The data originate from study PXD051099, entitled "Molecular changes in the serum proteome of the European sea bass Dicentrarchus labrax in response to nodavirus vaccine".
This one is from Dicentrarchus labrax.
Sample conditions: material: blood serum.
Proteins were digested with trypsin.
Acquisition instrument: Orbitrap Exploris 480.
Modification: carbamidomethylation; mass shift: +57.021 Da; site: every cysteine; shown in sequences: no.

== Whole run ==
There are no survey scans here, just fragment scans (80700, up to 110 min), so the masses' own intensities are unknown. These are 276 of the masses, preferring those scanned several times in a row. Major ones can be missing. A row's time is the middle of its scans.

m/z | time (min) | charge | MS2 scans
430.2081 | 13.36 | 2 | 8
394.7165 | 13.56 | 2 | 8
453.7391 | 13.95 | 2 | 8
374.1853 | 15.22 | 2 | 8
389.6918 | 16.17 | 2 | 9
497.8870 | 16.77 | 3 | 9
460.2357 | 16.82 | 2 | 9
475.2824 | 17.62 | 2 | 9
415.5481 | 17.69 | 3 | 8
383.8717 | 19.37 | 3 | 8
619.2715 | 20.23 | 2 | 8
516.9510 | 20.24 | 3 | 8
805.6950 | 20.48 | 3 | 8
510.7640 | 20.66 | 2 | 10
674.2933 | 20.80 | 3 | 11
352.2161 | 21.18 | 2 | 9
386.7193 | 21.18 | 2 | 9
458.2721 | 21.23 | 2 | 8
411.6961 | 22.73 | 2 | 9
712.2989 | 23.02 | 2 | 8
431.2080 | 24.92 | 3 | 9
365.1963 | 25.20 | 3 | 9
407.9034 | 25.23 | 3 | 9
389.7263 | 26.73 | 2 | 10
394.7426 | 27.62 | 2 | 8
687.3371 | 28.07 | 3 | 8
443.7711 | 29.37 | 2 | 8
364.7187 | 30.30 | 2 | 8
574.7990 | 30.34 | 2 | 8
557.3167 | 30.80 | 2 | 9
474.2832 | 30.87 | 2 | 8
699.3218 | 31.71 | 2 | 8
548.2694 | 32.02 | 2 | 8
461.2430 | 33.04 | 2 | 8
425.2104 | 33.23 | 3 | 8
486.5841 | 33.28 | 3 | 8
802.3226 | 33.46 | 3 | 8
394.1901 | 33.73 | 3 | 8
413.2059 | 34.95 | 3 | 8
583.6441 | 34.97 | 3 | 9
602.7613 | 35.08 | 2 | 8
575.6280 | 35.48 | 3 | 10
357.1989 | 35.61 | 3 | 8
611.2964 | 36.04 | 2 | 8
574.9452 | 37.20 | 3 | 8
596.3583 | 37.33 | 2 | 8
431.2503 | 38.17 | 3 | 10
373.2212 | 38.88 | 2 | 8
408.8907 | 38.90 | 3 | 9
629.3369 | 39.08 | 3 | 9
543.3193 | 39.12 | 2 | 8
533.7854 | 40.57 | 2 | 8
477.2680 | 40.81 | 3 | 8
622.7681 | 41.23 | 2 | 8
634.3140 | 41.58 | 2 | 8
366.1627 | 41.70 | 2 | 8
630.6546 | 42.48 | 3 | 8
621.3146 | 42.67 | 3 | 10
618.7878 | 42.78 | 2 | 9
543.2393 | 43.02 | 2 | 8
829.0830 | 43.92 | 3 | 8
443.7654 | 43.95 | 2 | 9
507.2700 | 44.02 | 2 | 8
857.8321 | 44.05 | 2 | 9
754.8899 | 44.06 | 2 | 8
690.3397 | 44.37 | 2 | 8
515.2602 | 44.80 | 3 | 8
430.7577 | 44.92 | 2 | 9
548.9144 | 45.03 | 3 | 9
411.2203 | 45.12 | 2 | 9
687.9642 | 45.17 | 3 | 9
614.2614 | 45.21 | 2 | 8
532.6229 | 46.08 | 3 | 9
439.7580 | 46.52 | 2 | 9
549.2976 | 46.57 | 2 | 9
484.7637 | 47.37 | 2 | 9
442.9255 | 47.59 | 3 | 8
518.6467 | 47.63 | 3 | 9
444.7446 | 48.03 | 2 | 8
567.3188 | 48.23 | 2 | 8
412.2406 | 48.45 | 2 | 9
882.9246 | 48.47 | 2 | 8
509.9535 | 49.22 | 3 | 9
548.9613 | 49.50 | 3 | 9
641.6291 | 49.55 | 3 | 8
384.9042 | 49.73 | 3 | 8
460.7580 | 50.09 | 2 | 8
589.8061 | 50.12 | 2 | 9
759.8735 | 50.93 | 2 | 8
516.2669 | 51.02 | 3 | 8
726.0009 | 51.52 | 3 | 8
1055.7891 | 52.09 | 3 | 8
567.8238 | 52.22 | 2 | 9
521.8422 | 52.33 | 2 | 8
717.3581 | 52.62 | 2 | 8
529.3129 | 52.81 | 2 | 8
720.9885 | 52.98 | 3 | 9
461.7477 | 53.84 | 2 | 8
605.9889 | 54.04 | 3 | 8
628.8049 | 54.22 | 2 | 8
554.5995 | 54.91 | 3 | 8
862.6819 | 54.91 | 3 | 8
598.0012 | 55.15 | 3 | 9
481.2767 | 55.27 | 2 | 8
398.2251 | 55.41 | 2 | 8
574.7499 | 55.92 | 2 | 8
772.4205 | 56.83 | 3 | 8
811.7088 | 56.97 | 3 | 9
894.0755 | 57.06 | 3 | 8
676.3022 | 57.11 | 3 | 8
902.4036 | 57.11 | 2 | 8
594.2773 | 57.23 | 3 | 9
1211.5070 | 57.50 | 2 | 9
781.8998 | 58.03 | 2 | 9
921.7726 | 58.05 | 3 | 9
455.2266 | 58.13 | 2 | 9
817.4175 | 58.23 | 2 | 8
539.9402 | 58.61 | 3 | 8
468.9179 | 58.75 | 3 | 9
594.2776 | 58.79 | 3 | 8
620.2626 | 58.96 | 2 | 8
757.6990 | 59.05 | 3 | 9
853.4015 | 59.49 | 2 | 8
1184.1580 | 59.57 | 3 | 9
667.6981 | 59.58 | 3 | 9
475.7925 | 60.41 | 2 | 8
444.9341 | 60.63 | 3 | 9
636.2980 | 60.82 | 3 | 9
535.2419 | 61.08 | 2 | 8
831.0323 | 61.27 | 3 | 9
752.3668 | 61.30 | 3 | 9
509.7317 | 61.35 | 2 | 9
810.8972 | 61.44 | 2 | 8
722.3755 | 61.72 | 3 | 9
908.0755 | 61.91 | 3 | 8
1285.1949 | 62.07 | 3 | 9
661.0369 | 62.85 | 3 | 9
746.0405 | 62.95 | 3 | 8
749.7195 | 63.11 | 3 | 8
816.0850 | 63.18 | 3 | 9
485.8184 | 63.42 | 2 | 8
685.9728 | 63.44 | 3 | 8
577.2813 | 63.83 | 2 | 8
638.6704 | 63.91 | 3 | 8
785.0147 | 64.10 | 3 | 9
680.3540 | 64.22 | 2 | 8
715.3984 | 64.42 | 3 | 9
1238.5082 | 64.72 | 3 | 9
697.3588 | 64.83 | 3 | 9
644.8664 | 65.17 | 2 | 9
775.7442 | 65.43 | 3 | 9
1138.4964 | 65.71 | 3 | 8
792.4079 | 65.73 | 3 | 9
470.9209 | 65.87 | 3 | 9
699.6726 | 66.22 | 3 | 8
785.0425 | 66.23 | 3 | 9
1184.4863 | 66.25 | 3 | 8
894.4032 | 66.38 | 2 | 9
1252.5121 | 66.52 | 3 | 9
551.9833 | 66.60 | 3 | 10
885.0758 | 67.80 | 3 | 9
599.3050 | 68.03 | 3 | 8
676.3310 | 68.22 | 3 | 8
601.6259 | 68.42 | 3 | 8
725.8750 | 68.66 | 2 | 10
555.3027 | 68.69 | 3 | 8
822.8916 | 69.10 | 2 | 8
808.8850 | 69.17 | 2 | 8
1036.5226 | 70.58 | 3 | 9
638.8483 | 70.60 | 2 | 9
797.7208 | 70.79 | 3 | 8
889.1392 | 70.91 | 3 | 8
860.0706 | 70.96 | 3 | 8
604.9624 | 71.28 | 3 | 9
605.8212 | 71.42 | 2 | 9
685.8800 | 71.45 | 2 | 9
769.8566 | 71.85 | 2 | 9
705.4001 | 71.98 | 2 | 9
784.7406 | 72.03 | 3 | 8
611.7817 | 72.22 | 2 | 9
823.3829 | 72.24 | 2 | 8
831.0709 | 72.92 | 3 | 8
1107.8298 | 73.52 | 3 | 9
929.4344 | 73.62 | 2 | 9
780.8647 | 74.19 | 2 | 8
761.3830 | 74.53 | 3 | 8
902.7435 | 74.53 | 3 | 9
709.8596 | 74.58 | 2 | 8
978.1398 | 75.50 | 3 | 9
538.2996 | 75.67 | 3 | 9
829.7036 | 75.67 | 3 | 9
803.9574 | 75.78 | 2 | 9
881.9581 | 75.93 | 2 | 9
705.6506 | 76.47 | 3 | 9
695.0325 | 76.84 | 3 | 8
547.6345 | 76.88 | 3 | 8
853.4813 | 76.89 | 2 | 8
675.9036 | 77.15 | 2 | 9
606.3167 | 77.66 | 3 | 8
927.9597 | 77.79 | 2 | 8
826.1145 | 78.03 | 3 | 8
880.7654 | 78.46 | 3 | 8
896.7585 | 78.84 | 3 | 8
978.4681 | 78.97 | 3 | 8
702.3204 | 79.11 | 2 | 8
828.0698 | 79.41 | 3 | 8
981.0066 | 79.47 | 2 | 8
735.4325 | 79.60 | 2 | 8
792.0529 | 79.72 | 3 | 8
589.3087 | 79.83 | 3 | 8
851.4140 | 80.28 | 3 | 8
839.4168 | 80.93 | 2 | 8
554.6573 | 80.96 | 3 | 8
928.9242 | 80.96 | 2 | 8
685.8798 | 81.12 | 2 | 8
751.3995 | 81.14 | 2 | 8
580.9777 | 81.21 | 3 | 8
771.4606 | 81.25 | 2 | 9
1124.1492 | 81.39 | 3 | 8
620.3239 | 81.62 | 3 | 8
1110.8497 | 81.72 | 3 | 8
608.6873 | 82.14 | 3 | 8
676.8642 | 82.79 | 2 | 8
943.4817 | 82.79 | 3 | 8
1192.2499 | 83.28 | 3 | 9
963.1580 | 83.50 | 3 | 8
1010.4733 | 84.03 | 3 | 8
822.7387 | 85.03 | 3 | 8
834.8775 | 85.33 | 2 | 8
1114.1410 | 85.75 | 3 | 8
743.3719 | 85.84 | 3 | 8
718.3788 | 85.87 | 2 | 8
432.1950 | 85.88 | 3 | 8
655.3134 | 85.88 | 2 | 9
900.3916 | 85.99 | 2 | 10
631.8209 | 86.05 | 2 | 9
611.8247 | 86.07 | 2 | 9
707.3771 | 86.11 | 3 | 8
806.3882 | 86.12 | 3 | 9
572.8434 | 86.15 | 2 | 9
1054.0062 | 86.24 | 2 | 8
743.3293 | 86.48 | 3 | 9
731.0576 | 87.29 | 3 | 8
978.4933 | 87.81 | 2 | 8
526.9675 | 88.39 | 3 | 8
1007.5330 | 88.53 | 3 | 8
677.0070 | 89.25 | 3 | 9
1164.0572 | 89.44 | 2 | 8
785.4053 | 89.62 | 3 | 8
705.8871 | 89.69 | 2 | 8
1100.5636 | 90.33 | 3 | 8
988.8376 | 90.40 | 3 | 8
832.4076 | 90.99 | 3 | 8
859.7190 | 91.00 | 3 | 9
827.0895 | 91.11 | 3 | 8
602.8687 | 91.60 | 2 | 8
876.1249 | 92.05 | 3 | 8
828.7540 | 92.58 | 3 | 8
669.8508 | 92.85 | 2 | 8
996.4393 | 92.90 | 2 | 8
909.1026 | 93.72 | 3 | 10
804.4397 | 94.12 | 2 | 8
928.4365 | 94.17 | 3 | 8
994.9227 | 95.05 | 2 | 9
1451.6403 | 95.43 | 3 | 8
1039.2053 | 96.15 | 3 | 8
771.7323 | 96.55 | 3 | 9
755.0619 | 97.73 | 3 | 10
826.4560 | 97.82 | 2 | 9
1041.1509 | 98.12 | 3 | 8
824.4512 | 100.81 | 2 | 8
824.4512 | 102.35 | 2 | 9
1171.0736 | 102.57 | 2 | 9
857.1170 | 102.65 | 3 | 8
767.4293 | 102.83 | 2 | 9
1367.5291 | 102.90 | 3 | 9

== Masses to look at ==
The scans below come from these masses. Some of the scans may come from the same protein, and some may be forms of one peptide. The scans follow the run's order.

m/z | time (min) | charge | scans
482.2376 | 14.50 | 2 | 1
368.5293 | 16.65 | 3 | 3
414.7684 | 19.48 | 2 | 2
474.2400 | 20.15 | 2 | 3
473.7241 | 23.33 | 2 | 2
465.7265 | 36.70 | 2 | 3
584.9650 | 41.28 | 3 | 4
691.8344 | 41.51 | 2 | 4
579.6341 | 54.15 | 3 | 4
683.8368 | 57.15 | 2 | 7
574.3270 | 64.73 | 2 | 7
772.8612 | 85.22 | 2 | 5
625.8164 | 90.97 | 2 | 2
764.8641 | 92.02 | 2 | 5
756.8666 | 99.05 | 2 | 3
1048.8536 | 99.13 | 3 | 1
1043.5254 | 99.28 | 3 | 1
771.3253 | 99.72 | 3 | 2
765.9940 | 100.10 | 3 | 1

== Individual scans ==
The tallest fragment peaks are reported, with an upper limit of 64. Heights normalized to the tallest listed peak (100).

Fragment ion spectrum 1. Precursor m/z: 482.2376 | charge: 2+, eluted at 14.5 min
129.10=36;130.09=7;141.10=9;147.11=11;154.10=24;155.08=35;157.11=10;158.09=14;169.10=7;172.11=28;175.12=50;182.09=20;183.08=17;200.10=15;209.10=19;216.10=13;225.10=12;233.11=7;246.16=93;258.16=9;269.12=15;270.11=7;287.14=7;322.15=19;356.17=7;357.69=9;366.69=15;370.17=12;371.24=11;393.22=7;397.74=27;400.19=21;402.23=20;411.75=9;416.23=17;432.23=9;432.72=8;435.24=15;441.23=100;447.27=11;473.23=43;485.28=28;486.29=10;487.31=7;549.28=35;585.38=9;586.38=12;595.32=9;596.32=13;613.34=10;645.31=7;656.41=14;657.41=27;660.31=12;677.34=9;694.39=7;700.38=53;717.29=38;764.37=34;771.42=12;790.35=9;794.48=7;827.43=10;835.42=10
Explained peaks: y1 at 175.12, y2 at 322.15, y3 at 435.24, y4 at 549.28, y5 at 677.34, y6 at 764.37, y7 at 835.42, b2 at 200.10, b3 at 287.14, y1-H2O at 157.11, y1-NH3 at 158.09, y2-CH4SO at 258.16, y3-CH4SO at 371.24, y4-CH4SO at 485.28, y5-CH4SO at 613.34, y5-NH3 at 660.31, b2-H2O at 182.09, b2-NH3 at 183.08, b3-H2O at 269.12, b3-NH3 at 270.11, a2 at 172.11, precursor-H2O++ at 473.23
Putative peptide: QASQNLM[+15.9949]R - firm
From: Vitellogenin domain-containing protein (apobb.1, A0A8C4GX89)

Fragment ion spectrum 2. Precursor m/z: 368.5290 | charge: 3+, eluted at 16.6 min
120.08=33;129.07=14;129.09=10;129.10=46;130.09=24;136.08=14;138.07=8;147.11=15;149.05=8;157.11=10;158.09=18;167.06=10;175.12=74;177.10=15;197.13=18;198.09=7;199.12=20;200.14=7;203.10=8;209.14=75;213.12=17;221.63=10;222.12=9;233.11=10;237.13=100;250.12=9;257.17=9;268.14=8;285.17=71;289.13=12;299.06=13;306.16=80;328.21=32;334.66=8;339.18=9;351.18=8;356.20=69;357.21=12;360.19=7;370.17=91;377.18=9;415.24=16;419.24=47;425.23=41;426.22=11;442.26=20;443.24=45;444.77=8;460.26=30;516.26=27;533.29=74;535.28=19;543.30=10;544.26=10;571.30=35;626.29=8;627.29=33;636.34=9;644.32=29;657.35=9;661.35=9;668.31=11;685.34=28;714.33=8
Explained peaks: y1 at 175.12, y2 at 306.16, y3 at 419.24, y4 at 533.29, y5 at 661.35, b2 at 285.17, b3 at 356.20, b4 at 443.24, b4++ at 222.12, b5 at 571.30, b6 at 685.34, y1-H2O at 157.11, y1-NH3 at 158.09, y2-NH3 at 289.13, y4-NH3 at 516.26, y5-NH3 at 644.32, b2-NH3 at 268.14, b3-NH3 at 339.18, b4-H2O at 425.23, b4-H2O++ at 213.12, b6-NH3 at 668.31, b6-NH3++ at 334.66, a2 at 257.17, a3 at 328.21, a4 at 415.24, a5 at 543.30, a6 at 657.35
Putative peptide: RQASQNLMR - firm
From: Vitellogenin domain-containing protein (apobb.1, A0A8C4GX89)

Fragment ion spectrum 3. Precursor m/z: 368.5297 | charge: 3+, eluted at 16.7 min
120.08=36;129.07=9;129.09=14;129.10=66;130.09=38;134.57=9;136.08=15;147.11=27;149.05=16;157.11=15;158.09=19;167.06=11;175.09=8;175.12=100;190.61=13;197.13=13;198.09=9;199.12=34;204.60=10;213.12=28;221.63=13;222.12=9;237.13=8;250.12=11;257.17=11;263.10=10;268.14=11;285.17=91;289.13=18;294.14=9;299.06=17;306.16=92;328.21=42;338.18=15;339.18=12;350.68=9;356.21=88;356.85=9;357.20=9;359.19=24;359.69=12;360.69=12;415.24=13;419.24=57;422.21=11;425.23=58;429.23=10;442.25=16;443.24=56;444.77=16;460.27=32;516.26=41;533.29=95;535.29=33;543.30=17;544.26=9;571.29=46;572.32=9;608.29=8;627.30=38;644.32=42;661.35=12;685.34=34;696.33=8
Same precursor as scan 2 and at about the same time. Shared peaks include scan 2's b4++, b5, b6, y1, y2, y3, y4 and y5.
Explained peaks: y1 at 175.12, y2 at 306.16, y3 at 419.24, y4 at 533.29, y5 at 661.35, b2 at 285.17, b3 at 356.21, b4 at 443.24, b4++ at 222.12, b5 at 571.29, b6 at 685.34, y1-H2O at 157.11, y1-NH3 at 158.09, y2-NH3 at 289.13, y4-NH3 at 516.26, y5-NH3 at 644.32, b2-NH3 at 268.14, b2-NH3++ at 134.57, b3-NH3 at 339.18, b4-H2O at 425.23, b4-H2O++ at 213.12, a2 at 257.17, a3 at 328.21, a4 at 415.24, a5 at 543.30
Putative peptide: RQASQNLMR - firm
From: Vitellogenin domain-containing protein (apobb.1, A0A8C4GX89)

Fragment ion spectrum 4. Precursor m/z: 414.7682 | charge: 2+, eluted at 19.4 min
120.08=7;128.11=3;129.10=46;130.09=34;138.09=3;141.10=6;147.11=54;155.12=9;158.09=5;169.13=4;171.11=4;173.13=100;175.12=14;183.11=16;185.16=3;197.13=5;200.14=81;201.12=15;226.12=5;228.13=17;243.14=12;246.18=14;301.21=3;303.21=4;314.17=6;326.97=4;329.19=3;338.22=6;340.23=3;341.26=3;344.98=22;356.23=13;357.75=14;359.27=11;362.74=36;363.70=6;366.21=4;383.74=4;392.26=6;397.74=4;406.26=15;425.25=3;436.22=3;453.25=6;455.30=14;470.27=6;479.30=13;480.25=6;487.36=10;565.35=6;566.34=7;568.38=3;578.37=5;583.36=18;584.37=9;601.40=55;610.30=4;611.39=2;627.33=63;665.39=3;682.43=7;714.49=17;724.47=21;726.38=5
Explained peaks: y1 at 147.11, y2 at 246.18, y3 at 359.27, y4 at 487.36, y5 at 601.40, y5++ at 301.21, y6 at 714.49, y6++ at 357.75, b2 at 228.13, b4 at 470.27, b5 at 583.36, b6 at 682.43, y1-H2O at 129.10, y1-NH3 at 130.09, y3-H2O at 341.26, b4-NH3 at 453.25, b5-H2O at 565.35, a2 at 200.14, precursor-NH3++ at 406.26, internal NK at 243.14, internal LNK at 356.23, internal NKLV at 455.30
Putative peptide: NLNKLVK - firm
From: Vitellogenin domain-containing protein (apobb.1, A0A8C4GX89)

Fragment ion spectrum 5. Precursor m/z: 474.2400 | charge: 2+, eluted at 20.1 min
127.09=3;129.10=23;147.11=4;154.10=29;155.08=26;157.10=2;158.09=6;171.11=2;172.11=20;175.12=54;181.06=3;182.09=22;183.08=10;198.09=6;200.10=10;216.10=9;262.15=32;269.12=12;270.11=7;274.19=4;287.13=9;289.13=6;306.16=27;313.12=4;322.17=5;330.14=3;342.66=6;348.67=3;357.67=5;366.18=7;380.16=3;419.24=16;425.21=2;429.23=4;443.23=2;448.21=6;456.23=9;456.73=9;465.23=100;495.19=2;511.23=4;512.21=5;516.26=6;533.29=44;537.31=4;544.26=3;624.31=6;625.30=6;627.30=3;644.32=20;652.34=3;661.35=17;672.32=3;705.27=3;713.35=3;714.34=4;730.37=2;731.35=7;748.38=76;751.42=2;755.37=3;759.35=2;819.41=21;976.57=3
Compared with scan 1, the neutral mass is about 16.00 Da lighter. Shared peaks include scan 1's b2, b3 and y1. Shifted by that mass: scan 1's y2 to 306.16, y3 to 419.24, y4 to 533.29, y5 to 661.35, y6 to 748.38.
Explained peaks: y1 at 175.12, y2 at 306.16, y3 at 419.24, y4 at 533.29, y5 at 661.35, y6 at 748.38, y7 at 819.41, b2 at 200.10, b3 at 287.13, y1-NH3 at 158.09, y2-NH3 at 289.13, y4-NH3 at 516.26, y5-NH3 at 644.32, y6-H2O at 730.37, y6-NH3 at 731.35, y6-NH3++ at 366.18, b2-H2O at 182.09, b2-NH3 at 183.08, b3-H2O at 269.12, b3-NH3 at 270.11, b5-H2O at 511.23, b5-NH3 at 512.21, b6-H2O at 624.31, b6-NH3 at 625.30, a2 at 172.11, precursor-H2O++ at 465.23, internal SQ-H2O at 198.09, internal SQ at 216.10, internal SQN at 330.14, internal SQNL at 443.23
Putative peptide: QASQNLMR - firm
From: Vitellogenin domain-containing protein (apobb.1, A0A8C4GX89)

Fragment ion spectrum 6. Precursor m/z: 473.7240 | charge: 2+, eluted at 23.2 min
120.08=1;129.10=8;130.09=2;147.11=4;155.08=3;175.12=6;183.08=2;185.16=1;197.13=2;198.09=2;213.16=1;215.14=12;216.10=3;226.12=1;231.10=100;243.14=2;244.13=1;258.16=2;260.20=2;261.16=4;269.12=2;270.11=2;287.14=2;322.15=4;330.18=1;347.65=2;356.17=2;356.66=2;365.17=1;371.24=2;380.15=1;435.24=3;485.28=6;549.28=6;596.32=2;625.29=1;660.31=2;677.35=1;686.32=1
Compared with scan 1, the neutral mass is about 17.03 Da lighter. Recurring here: scan 1's y1, y2, y3, y4 and y5. Shifted by that mass: that scan's b2 to 183.08, b3 to 270.11.
Explained peaks: y1 at 175.12, y2 at 322.15, y3 at 435.24, y4 at 549.28, y5 at 677.35, b2 at 183.08, b3 at 270.11, b6 at 625.29, y2-CH4SO at 258.16, y3-CH4SO at 371.24, y4-CH4SO at 485.28, y5-NH3 at 660.31, b4-H2O at 380.15, a2 at 155.08
Putative peptide: [-17.0265]-QASQNLM[+15.9949]R - firm
From: Vitellogenin domain-containing protein (apobb.1, A0A8C4GX89)

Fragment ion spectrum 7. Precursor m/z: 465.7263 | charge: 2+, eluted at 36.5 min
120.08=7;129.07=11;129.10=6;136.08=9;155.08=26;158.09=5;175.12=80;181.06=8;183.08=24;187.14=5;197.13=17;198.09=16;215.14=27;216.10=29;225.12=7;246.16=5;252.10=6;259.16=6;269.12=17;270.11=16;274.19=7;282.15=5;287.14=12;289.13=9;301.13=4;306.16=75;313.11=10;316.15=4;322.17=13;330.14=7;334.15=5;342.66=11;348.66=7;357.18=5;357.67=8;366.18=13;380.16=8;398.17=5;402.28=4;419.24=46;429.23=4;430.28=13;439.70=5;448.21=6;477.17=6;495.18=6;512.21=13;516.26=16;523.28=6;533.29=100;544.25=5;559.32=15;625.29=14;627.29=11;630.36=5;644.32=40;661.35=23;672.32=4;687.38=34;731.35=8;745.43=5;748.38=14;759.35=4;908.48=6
Compared with scan 6, the neutral mass is about 16.00 Da lighter. Shared peaks include that scan's b2, b3, b6 and y1. Moved by the same mass: that scan's y2 to 306.16, y3 to 419.24, y4 to 533.29, y5 to 661.35.
Explained peaks: y1 at 175.12, y2 at 306.16, y3 at 419.24, y4 at 533.29, y5 at 661.35, y6 at 748.38, b2 at 183.08, b3 at 270.11, b4 at 398.17, b5 at 512.21, b6 at 625.29, y1-NH3 at 158.09, y2-NH3 at 289.13, y4-NH3 at 516.26, y5-NH3 at 644.32, y6-NH3 at 731.35, y6-NH3++ at 366.18, b3-H2O at 252.10, b4-H2O at 380.16, b5-NH3 at 495.18, a2 at 155.08, internal SQ-H2O at 198.09, internal SQ at 216.10, internal ASQ-H2O at 269.12, internal ASQ at 287.14, internal SQN at 330.14
Putative peptide: [-17.0265]-QASQNLMR - firm
From: Vitellogenin domain-containing protein (apobb.1, A0A8C4GX89)

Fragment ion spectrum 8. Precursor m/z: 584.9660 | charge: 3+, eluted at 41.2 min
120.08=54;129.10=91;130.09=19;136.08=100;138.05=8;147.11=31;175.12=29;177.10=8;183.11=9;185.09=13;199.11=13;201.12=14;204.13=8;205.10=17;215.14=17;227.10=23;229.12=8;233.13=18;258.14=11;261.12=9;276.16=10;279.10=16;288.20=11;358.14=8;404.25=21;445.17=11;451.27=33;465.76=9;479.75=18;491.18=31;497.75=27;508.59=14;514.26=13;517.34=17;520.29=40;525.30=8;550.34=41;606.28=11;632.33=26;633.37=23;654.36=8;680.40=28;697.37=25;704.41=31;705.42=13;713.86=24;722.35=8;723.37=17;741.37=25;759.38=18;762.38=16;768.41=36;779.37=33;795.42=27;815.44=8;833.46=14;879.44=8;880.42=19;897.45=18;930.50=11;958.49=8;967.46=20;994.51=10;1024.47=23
Explained peaks: y1 at 175.12, y2 at 288.20, y3 at 451.27, y4 at 550.34, y5 at 697.37, y6 at 768.41, y7 at 897.45, y8 at 994.51, y8++ at 497.75, b7 at 759.38, y5-CH4SO at 633.37, y6-CH4SO at 704.41, y7-CH4SO at 833.46, y7-H2O at 879.44, y7-NH3 at 880.42, y8-CH4SO at 930.50, y8-CH4SO++ at 465.76, b5-H2O at 525.30, b7-H2O at 741.37, a2 at 215.14, internal PEAM[+15.9949] at 445.17, imm(Y) at 136.08
Putative peptide: ELKTAESPEAM[+15.9949]VYLR - firm
From: Vitellogenin domain-containing protein (apobb.1, A0A8C4GX89)

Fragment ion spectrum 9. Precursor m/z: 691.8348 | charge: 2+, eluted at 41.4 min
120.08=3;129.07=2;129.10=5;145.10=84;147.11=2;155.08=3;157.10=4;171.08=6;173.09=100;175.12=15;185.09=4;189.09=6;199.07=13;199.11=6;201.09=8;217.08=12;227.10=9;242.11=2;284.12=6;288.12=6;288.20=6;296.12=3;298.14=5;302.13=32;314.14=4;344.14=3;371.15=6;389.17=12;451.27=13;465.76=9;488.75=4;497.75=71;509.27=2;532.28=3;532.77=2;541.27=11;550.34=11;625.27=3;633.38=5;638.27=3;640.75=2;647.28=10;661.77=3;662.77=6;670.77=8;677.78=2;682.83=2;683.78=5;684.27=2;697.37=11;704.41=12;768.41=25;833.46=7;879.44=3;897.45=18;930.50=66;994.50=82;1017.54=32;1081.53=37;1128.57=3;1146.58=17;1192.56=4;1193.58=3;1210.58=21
Against scan 8, the neutral mass is about 370.22 Da lighter. The peaks in common include scan 8's y2, y3, y4, y5, y6, y7, y8 and y8++. Shifted by that mass: that scan's b7 to 389.17 (b4 here).
Explained peaks: y1 at 175.12, y2 at 288.20, y3 at 451.27, y4 at 550.34, y5 at 697.37, y6 at 768.41, y7 at 897.45, y8 at 994.50, y8++ at 497.75, y9 at 1081.53, y9++ at 541.27, y10 at 1210.58, b2 at 173.09, b3 at 302.13, b4 at 389.17, y6-CH4SO at 704.41, y7-CH4SO at 833.46, y7-H2O at 879.44, y8-CH4SO at 930.50, y8-CH4SO++ at 465.76, y8-H2O++ at 488.75, y9-CH4SO at 1017.54, y9-CH4SO++ at 509.27, y10-CH4SO at 1146.58, y10-H2O at 1192.56, b2-H2O at 155.08, b3-H2O at 284.12, b4-H2O at 371.15, a2 at 145.10, precursor-H2O++ at 682.83, internal SP-CO at 157.10, internal SP at 185.09, internal ES-CO at 189.09, internal ES-H2O at 199.07, internal PE-CO at 199.11, internal AE at 201.09, internal ES at 217.08, internal PE at 227.10, internal AES at 288.12, internal ESP-H2O at 296.12, internal PEA at 298.14, internal ESP at 314.14
Putative peptide: TAESPEAM[+15.9949]VYLR - firm
From: Vitellogenin domain-containing protein (apobb.1, A0A8C4GX89)

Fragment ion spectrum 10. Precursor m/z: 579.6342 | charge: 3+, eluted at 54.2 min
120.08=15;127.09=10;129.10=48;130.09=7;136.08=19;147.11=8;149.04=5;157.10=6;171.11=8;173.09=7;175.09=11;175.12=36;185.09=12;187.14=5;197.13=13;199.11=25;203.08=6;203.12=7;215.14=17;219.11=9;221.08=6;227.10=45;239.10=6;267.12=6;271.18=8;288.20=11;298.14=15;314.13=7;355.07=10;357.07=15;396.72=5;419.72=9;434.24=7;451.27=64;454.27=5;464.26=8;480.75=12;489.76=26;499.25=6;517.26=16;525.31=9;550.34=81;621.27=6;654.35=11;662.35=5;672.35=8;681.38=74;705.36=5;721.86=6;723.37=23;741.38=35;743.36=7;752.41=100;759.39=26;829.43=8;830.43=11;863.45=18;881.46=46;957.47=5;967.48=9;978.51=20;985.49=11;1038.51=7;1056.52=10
Relative to scan 8, this peptide measures about 16.00 Da lighter. Shared peaks include that scan's b7, y1, y2, y3 and y4. Moved by the same mass, divided by the ion's charge: scan 8's y5 to 681.38, y6 to 752.41, y7 to 881.46, y8 to 978.51, y8++ to 489.76.
Explained peaks: y1 at 175.12, y2 at 288.20, y3 at 451.27, y4 at 550.34, y5 at 681.38, y6 at 752.41, y7 at 881.46, y8 at 978.51, y8++ at 489.76, b6 at 672.35, b7 at 759.39, b9 at 985.49, b10 at 1056.52, y2-NH3 at 271.18, y3-NH3 at 434.24, y7-H2O at 863.45, y8-H2O++ at 480.75, b5-H2O at 525.31, b6-H2O at 654.35, b7-H2O at 741.38, b8-H2O++ at 419.72, b9-H2O at 967.48, b10-H2O at 1038.51, a2 at 215.14, internal SP-CO at 157.10, internal TA at 173.09, internal AM-CO at 175.09, internal SP at 185.09, internal PE-CO at 199.11, internal AM at 203.08, internal PE at 227.10, internal PEA at 298.14, internal ESP at 314.13, imm(Y) at 136.08
Putative peptide: ELKTAESPEAMVYLR - firm
From: Vitellogenin domain-containing protein (apobb.1, A0A8C4GX89)

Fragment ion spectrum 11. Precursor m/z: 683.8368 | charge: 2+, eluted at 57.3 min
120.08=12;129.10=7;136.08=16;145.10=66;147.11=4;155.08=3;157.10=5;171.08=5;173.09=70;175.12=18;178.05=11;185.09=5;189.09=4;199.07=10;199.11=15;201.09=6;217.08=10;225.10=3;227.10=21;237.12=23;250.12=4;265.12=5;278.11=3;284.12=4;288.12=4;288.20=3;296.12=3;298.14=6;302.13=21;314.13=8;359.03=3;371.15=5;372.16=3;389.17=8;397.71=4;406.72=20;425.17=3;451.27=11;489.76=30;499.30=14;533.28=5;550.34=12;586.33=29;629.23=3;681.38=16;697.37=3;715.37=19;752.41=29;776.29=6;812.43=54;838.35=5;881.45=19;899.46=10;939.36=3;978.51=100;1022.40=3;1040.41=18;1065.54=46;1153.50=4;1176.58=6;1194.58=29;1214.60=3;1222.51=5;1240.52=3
Compared with scan 9, this peptide measures about 16.00 Da lighter. Recurring here: that scan's b2, b3, b4, y1, y2, y3 and y4. Shifted by that mass, divided by the ion's charge: scan 9's y5 to 681.38, y6 to 752.41, y7 to 881.45, y8 to 978.51, y8++ to 489.76.
Explained peaks: y1 at 175.12, y2 at 288.20, y3 at 451.27, y4 at 550.34, y5 at 681.38, y6 at 752.41, y7 at 881.45, y8 at 978.51, y8++ at 489.76, y9 at 1065.54, y9++ at 533.28, y10 at 1194.58, b2 at 173.09, b3 at 302.13, b4 at 389.17, y10-H2O at 1176.58, b2-H2O at 155.08, b3-H2O at 284.12, b4-H2O at 371.15, a2 at 145.10, internal SP-CO at 157.10, internal SP at 185.09, internal ES-CO at 189.09, internal ES-H2O at 199.07, internal PE-CO at 199.11, internal AE at 201.09, internal ES at 217.08, internal PE at 227.10, internal AES at 288.12, internal ESP-H2O at 296.12, internal PEA at 298.14, internal ESP at 314.13, imm(Y) at 136.08
Putative peptide: TAESPEAMVYLR - firm
From: Vitellogenin domain-containing protein (apobb.1, A0A8C4GX89)

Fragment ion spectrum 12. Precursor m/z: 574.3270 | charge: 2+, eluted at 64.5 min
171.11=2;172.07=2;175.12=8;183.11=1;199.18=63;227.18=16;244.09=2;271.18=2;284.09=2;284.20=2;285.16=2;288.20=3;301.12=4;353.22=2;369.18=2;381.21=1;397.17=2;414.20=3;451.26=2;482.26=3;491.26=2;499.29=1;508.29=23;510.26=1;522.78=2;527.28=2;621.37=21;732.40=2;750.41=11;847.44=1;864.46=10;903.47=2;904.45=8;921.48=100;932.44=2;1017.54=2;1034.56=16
Explained peaks: y1 at 175.12, y2 at 288.20, y3 at 451.26, y4 at 508.29, y5 at 621.37, y6 at 750.41, y7 at 864.46, y8 at 921.48, y9 at 1034.56, b2 at 227.18, b3 at 284.20, b5 at 527.28, y2-NH3 at 271.18, y4-NH3 at 491.26, y6-H2O at 732.40, y7-NH3 at 847.44, y8-H2O at 903.47, y8-NH3 at 904.45, y9-NH3 at 1017.54, b4-NH3 at 381.21, b5-NH3 at 510.26, a2 at 199.18, a5 at 499.29, internal LG at 171.11, internal GN at 172.07, internal NE at 244.09, internal LGN at 285.16, internal GNE at 301.12, internal LGNE at 414.20
Putative peptide: LLGNELGYLR - firm
From: Vitellogenin domain-containing protein (apobb.1, A0A8C4GX89)

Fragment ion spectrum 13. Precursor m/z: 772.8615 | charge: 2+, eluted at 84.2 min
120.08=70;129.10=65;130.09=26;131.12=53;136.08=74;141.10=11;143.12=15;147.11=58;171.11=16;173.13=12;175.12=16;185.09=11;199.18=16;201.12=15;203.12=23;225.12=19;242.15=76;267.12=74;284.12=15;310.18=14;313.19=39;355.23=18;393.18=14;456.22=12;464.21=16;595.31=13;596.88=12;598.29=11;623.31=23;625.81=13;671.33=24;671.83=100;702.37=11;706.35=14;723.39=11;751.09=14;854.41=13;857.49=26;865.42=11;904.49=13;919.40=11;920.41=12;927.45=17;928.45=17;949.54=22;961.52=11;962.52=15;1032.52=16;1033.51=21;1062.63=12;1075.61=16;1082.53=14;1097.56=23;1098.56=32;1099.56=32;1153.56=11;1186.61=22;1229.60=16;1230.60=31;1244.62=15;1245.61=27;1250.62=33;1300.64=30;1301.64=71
Explained peaks: y1 at 147.11, y5 at 595.31, y7 at 854.41, y9 at 1082.53, y10 at 1153.56, y11 at 1250.62, y11++ at 625.81, y1-H2O at 129.10, y1-NH3 at 130.09, y6-NH3 at 706.35, y11-CH4SO at 1186.61, a2 at 267.12, internal PAD at 284.12, imm(F) at 120.08
Putative peptide: M[+15.9949]FPADLMQSLM[+15.9949]TK - firm
From: Vitellogenin domain-containing protein (apobb.1, A0A8C4GX89)

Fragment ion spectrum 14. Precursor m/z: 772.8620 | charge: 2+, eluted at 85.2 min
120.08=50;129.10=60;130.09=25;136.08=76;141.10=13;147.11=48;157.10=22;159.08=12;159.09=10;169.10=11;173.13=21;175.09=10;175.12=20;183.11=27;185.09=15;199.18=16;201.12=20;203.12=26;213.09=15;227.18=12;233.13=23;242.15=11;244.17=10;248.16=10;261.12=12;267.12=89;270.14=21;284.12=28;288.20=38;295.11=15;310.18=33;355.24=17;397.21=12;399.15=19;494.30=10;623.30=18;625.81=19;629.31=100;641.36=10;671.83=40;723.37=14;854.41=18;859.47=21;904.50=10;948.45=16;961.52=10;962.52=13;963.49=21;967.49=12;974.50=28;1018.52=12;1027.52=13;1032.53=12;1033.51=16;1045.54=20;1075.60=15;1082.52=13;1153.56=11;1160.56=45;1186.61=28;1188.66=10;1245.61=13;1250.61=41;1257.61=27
The same precursor as scan 13. Shared peaks include scan 13's y1, y7, y9, y10, y11 and y11++.
Explained peaks: y1 at 147.11, y2 at 248.16, y6 at 723.37, y7 at 854.41, y8 at 967.49, y9 at 1082.52, y10 at 1153.56, y11 at 1250.61, y11++ at 625.81, b2 at 295.11, y1-H2O at 129.10, y1-NH3 at 130.09, y9-CH4SO at 1018.52, y11-CH4SO at 1186.61, a2 at 267.12, internal PAD at 284.12, internal PADL at 397.21, imm(F) at 120.08
Putative peptide: M[+15.9949]FPADLMQSLM[+15.9949]TK - good or M[+15.9949]FPADLM[+15.9949]QSLMTK - speculative
The site of the modification is ambiguous.
From: Vitellogenin domain-containing protein (apobb.1, A0A8C4GX89)

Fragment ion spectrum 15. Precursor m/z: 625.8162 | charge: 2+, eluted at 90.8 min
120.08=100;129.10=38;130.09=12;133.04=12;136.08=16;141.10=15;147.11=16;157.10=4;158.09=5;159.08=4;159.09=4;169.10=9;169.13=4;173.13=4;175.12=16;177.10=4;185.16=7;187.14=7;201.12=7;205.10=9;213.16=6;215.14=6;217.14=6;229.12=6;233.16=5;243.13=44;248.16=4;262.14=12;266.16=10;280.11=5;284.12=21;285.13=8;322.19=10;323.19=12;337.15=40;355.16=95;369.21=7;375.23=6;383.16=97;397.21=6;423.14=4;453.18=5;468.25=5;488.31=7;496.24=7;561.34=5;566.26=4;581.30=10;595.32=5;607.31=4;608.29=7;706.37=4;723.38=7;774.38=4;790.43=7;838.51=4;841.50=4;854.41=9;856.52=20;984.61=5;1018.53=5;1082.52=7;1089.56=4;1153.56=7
Compared with scan 13, the neutral mass is about 294.09 Da lighter. Recurring here: scan 13's y1, y5, y7, y9 and y10.
Explained peaks: y1 at 147.11, y2 at 248.16, y5 at 595.32, y6 at 723.38, y7 at 854.41, y9 at 1082.52, y10 at 1153.56, b2 at 169.10, b3 at 284.12, b4 at 397.21, y1-H2O at 129.10, y1-NH3 at 130.09, y9-CH4SO at 1018.53, y10-CH4SO at 1089.56, a2 at 141.10, a4 at 369.21
Putative peptide: PADLMQSLM[+15.9949]TK - fair
From: Vitellogenin domain-containing protein (apobb.1, A0A8C4GX89), if the peptide is right

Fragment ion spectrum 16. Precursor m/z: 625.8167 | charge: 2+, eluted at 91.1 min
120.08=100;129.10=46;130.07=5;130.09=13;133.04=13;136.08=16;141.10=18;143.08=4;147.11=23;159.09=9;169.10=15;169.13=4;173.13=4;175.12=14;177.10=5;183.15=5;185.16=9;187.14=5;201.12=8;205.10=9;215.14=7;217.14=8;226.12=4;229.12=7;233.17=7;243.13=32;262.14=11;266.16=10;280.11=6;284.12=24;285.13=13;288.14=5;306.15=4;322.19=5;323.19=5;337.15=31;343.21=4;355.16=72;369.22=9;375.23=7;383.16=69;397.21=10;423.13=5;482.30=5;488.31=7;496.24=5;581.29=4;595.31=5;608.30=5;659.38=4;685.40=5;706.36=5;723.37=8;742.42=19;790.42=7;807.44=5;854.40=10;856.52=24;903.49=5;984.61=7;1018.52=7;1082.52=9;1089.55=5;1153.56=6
Relative to scan 13, the neutral mass is about 294.09 Da lighter. Recurring here: scan 13's y1, y5, y7, y9 and y10.
Explained peaks: y1 at 147.11, y5 at 595.31, y6 at 723.37, y7 at 854.40, y9 at 1082.52, y10 at 1153.56, b2 at 169.10, b3 at 284.12, b4 at 397.21, y1-H2O at 129.10, y1-NH3 at 130.09, y6-CH4SO at 659.38, y7-CH4SO at 790.42, y9-CH4SO at 1018.52, y10-CH4SO at 1089.55, a2 at 141.10, a4 at 369.22
Putative peptide: PADLMQSLM[+15.9949]TK - good
From: Vitellogenin domain-containing protein (apobb.1, A0A8C4GX89)

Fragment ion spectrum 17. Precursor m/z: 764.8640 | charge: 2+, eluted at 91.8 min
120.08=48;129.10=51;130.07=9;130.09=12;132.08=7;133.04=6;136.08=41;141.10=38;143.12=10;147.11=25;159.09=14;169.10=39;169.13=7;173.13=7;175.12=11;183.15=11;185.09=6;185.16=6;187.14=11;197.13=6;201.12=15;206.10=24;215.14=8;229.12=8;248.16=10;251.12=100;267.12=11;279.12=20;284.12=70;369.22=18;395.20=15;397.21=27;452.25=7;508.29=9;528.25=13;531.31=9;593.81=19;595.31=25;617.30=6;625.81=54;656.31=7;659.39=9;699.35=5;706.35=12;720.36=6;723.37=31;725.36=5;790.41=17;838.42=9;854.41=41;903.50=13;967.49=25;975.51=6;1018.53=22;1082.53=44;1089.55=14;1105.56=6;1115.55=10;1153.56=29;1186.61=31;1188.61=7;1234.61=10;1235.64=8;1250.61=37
Relative to scan 13, the neutral mass is about 15.99 Da lighter. Recurring here: scan 13's y1, y5, y7, y9, y10, y11 and y11++.
Explained peaks: y1 at 147.11, y2 at 248.16, y3 at 395.20, y4 at 508.29, y5 at 595.31, y6 at 723.37, y7 at 854.41, y8 at 967.49, y9 at 1082.53, y10 at 1153.56, y11 at 1250.61, y11++ at 625.81, y12++ at 699.35, b2 at 279.12, y1-H2O at 129.10, y1-NH3 at 130.09, y5-CH4SO at 531.31, y6-NH3 at 706.35, y7-CH4SO at 790.41, y8-CH4SO at 903.50, y9-CH4SO at 1018.53, y10-CH4SO at 1089.55, y11-CH4SO at 1186.61, y11-CH4SO++ at 593.81, y11-NH3++ at 617.30, a2 at 251.12, internal PA-CO at 141.10, internal PA at 169.10, internal SL-CO at 173.13, internal SL at 201.12, internal DL at 229.12, internal PAD at 284.12, internal PADL at 397.21, internal PADLM at 528.25, internal PADLMQ at 656.31, imm(F) at 120.08
Putative peptide: MFPADLMQSLM[+15.9949]TK - firm
From: Vitellogenin domain-containing protein (apobb.1, A0A8C4GX89)

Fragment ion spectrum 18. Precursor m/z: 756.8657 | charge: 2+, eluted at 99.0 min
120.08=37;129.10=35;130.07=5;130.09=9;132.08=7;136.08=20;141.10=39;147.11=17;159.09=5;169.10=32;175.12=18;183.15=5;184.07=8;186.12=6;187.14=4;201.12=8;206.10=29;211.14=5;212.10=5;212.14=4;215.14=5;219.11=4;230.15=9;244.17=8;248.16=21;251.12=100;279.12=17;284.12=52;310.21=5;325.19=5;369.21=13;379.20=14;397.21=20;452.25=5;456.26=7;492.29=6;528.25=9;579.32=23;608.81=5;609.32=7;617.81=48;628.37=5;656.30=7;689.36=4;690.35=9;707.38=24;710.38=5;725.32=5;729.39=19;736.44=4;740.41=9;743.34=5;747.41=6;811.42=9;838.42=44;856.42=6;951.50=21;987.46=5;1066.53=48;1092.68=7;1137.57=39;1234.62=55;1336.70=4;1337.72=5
Compared with scan 17, the neutral mass is about 16.00 Da lighter. Shared peaks include that scan's b2, y1 and y2. Shifted by that mass: that scan's y3 to 379.20, y4 to 492.29, y5 to 579.32, y6 to 707.38, y7 to 838.42.
Explained peaks: y1 at 147.11, y2 at 248.16, y3 at 379.20, y4 at 492.29, y5 at 579.32, y6 at 707.38, y7 at 838.42, y8 at 951.50, y9 at 1066.53, y10 at 1137.57, y11 at 1234.62, y11++ at 617.81, b2 at 279.12, y1-H2O at 129.10, y1-NH3 at 130.09, y2-H2O at 230.15, y6-H2O at 689.36, y6-NH3 at 690.35, y11-H2O++ at 608.81, a2 at 251.12, internal PA-CO at 141.10, internal PA at 169.10, internal SL at 201.12, internal PAD at 284.12, internal PADL at 397.21, internal PADLM at 528.25, imm(F) at 120.08, y11-H2O++ 13C at 609.32
Putative peptide: MFPADLMQSLMTK - firm
From: Vitellogenin domain-containing protein (apobb.1, A0A8C4GX89)

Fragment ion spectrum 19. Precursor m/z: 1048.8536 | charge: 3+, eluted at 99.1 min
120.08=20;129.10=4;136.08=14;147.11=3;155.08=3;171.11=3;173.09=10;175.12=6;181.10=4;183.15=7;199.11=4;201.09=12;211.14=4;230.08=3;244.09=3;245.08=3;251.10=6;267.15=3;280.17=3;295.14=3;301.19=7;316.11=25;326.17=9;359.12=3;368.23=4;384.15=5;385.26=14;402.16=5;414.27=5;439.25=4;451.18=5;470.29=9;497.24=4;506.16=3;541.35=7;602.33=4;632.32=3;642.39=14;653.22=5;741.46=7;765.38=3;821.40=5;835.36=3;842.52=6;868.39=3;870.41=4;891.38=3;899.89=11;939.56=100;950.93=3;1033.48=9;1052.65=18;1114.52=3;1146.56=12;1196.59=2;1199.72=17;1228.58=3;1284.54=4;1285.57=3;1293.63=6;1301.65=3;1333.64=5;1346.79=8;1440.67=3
Explained peaks: y1 at 175.12, y3 at 385.26, y5 at 541.35, y6 at 642.39, y7 at 741.46, y9 at 939.56, y9++ at 470.29, y10 at 1052.65, y11 at 1199.72, y12 at 1346.79, b4 at 402.16, b8 at 870.41, b9 at 1033.48, b10 at 1146.56, b11 at 1293.63, b12 at 1440.67, b14++ at 835.36, b15++ at 899.89, y3-NH3 at 368.23, b4-H2O at 384.15, b5-H2O at 497.24, b15-NH3++ at 891.38, internal PT-CO at 171.11, internal PT-H2O at 181.10, internal LP-CO at 183.15, internal PT at 199.11, internal LP at 211.14, internal DN at 230.08, internal NE at 244.09, internal FF-CO at 267.15, internal FF at 295.14, internal DNE at 359.12, internal M[+15.9949]DNE at 506.16, imm(F) at 120.08, imm(Y) at 136.08
Putative peptide: ADNTIFAHYIFM[+15.9949]DNEFFLPTVTGVPLR - firm
From: Vitellogenin domain-containing protein (apobb.1, A0A8C4GX89)

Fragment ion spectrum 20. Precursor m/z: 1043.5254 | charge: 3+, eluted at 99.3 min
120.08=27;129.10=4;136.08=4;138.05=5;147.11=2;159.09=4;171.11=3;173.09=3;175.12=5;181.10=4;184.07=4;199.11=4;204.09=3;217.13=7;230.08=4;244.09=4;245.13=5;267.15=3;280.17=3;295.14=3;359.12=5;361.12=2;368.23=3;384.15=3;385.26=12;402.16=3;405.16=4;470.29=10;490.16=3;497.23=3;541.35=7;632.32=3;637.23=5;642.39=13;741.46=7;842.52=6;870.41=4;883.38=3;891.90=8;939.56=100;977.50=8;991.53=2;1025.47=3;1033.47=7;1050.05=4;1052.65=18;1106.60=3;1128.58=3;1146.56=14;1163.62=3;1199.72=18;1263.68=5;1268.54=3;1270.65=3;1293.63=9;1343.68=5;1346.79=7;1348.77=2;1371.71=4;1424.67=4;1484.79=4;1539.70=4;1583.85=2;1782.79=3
Relative to scan 19, the neutral mass is about 15.98 Da lighter. The peaks in common include scan 19's y5, y6, y7, y9, y9++, y10, y11 and y12. Moved by the same mass, divided by the ion's charge: scan 19's b12 to 1424.67, b15++ to 891.90.
Explained peaks: y1 at 175.12, y3 at 385.26, y5 at 541.35, y6 at 642.39, y7 at 741.46, y9 at 939.56, y9++ at 470.29, y10 at 1052.65, y11 at 1199.72, y12 at 1346.79, b4 at 402.16, b8 at 870.41, b9 at 1033.47, b10 at 1146.56, b11 at 1293.63, b12 at 1424.67, b13 at 1539.70, b15 at 1782.79, b15++ at 891.90, y3-NH3 at 368.23, b4-H2O at 384.15, b5-H2O at 497.23, b15-NH3++ at 883.38, internal PT-CO at 171.11, internal PT-H2O at 181.10, internal PT at 199.11, internal DN at 230.08, internal NE at 244.09, internal FF-CO at 267.15, internal FF at 295.14, internal DNE at 359.12, internal MDN at 361.12, internal MDNE at 490.16, imm(F) at 120.08, imm(Y) at 136.08
Putative peptide: ADNTIFAHYIFMDNEFFLPTVTGVPLR - firm
From: Vitellogenin domain-containing protein (apobb.1, A0A8C4GX89)

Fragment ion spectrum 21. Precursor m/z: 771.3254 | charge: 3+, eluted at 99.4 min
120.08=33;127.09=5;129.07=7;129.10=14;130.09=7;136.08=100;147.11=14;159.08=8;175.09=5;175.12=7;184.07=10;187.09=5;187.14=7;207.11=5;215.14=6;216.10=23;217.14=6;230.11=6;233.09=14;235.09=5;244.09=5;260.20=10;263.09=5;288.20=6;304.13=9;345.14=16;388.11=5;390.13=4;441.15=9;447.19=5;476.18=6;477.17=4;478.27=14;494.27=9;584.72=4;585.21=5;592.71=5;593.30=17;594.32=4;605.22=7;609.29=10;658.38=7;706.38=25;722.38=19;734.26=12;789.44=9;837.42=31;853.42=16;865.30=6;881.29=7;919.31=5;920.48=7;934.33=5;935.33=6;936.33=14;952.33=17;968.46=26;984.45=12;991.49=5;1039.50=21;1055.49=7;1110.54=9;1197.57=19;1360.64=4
Explained peaks: y1 at 147.11, y2 at 260.20, y4 at 478.27, y5 at 593.30, y6 at 706.38, y7 at 837.42, y8 at 968.46, y9 at 1039.50, y10 at 1110.54, y11 at 1197.57, y12 at 1360.64, b2 at 216.10, b3 at 345.14, b4 at 476.18, b5 at 605.22, b6 at 734.26, b7 at 881.29, b8 at 952.33, y1-H2O at 129.10, y1-NH3 at 130.09, b8-H2O at 934.33, internal SA at 159.08, internal SAA at 230.11, internal NE at 244.09, internal MM at 263.09, internal EME at 390.13, imm(Y) at 136.08
Putative peptide: TNEMEEM[+15.9949]AYSAAMMIDSMLK - firm
From: Vitellogenin domain-containing protein (apobb.1, A0A8C4GX89)

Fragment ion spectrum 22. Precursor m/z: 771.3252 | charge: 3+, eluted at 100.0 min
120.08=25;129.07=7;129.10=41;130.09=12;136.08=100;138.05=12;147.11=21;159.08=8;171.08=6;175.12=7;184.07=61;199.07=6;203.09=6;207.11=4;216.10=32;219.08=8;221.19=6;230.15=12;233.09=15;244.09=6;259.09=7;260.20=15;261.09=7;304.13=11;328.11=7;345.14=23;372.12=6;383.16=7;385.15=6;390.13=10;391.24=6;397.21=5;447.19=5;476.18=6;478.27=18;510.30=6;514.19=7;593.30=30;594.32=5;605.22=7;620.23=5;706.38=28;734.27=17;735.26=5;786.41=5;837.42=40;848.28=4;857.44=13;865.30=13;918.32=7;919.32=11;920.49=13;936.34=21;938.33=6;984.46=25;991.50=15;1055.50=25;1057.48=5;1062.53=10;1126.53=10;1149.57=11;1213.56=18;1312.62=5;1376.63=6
The same precursor as scan 21. A modification may sit on another residue here, which would move the fragments between the two sites. Recurring here: that scan's b5, b6, y1, y2, y4, y5, y6 and y7.
Explained peaks: y1 at 147.11, y2 at 260.20, y3 at 391.24, y4 at 478.27, y5 at 593.30, y6 at 706.38, y7 at 837.42, y8 at 984.46, y9 at 1055.50, y10 at 1126.53, y11 at 1213.56, y12 at 1376.63, b2 at 216.10, b3 at 345.14, b4 at 476.18, b5 at 605.22, b6 at 734.27, b7 at 865.30, b8 at 936.34, y1-H2O at 129.10, y1-NH3 at 130.09, y9-CH4SO at 991.50, y10-CH4SO at 1062.53, y11-CH4SO at 1149.57, y12-CH4SO at 1312.62, b2-NH3 at 199.07, b3-NH3 at 328.11, b7-NH3 at 848.28, b8-H2O at 918.32, b8-NH3 at 919.32, internal SA at 159.08, internal MA at 203.09, internal AM[+15.9949] at 219.08, internal NE at 244.09, internal EE at 259.09, internal EM at 261.09, internal EME-H2O at 372.12, internal EME at 390.13, internal MIDS at 447.19, imm(Y) at 136.08
Putative peptide: TNEMEEMAYSAAM[+15.9949]MIDSMLK - firm
From: Vitellogenin domain-containing protein (apobb.1, A0A8C4GX89)

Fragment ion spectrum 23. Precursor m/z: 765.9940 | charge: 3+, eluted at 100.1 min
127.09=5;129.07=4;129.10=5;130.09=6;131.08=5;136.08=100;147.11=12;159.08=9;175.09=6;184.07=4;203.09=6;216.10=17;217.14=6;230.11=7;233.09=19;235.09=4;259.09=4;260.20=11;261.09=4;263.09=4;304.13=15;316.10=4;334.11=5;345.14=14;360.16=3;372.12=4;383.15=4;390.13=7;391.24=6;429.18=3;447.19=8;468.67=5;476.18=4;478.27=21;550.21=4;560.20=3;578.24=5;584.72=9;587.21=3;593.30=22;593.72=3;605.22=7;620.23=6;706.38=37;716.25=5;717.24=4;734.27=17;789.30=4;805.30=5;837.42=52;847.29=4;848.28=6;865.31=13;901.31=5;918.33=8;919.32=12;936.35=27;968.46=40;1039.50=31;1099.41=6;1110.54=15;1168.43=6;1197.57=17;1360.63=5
Against scan 22, the neutral mass is about 15.99 Da lighter. Recurring here: scan 22's b8, y1, y2, y3, y4, y5, y6 and y7. Shifted by that mass: scan 22's y8 to 968.46, y9 to 1039.50, y10 to 1110.54, y11 to 1197.57, y12 to 1360.63.
Explained peaks: y1 at 147.11, y2 at 260.20, y3 at 391.24, y4 at 478.27, y5 at 593.30, y6 at 706.38, y7 at 837.42, y8 at 968.46, y9 at 1039.50, y10 at 1110.54, y11 at 1197.57, y12 at 1360.63, b2 at 216.10, b3 at 345.14, b4 at 476.18, b5 at 605.22, b6 at 734.27, b7 at 865.31, b8 at 936.35, b9 at 1099.41, y1-H2O at 129.10, y1-NH3 at 130.09, b6-H2O at 716.25, b6-NH3 at 717.24, b7-H2O at 847.29, b7-NH3 at 848.28, b8-H2O at 918.33, b8-NH3 at 919.32, b10-H2O at 1168.43, internal SA-CO at 131.08, internal SA at 159.08, internal MA-CO at 175.09, internal MA at 203.09, internal SAA at 230.11, internal MM-CO at 235.09, internal EE at 259.09, internal EM at 261.09, internal MM at 263.09, internal DSM-H2O at 316.10, internal DSM at 334.11, internal MID at 360.16, internal EME-H2O at 372.12, internal EME at 390.13, imm(Y) at 136.08
Putative peptide: TNEMEEMAYSAAMMIDSMLK - firm
From: Vitellogenin domain-containing protein (apobb.1, A0A8C4GX89)

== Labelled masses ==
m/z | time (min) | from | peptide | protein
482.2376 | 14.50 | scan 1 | QASQNLM[+15.9949]R | apobb.1
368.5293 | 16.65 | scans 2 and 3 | RQASQNLMR | apobb.1
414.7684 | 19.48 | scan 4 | NLNKLVK | apobb.1
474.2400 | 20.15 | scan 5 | QASQNLMR | apobb.1
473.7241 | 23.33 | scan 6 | [-17.0265]-QASQNLM[+15.9949]R | apobb.1
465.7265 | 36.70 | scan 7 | [-17.0265]-QASQNLMR | apobb.1
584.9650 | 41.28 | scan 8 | ELKTAESPEAM[+15.9949]VYLR | apobb.1
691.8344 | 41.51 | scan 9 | TAESPEAM[+15.9949]VYLR | apobb.1
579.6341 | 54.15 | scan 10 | ELKTAESPEAMVYLR | apobb.1
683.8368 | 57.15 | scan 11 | TAESPEAMVYLR | apobb.1
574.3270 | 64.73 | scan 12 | LLGNELGYLR | apobb.1
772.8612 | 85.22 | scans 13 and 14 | M[+15.9949]FPADLMQSLM[+15.9949]TK | apobb.1
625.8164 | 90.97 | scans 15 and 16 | PADLMQSLM[+15.9949]TK | apobb.1
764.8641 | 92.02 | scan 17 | MFPADLMQSLM[+15.9949]TK | apobb.1
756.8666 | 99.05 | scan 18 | MFPADLMQSLMTK | apobb.1
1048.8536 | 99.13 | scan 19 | ADNTIFAHYIFM[+15.9949]DNEFFLPTVTGVPLR | apobb.1
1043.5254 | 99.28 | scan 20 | ADNTIFAHYIFMDNEFFLPTVTGVPLR | apobb.1
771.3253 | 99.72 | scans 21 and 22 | TNEMEEM[+15.9949]AYSAAMMIDSMLK | apobb.1
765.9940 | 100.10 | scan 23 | TNEMEEMAYSAAMMIDSMLK | apobb.1

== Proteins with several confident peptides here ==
- Scans 1, 2, 3, 4, 5, 6, 7, 8, 9, 10, 11, 12, 13, 14, 16, 17, 18, 19, 20, 21, 22 and 23: 10 peptides of Vitellogenin domain-containing protein (apobb.1, A0A8C4GX89). These scans cover residues 717-725 and 730-821 of its 3807 residues. Scan 15 may belong here too.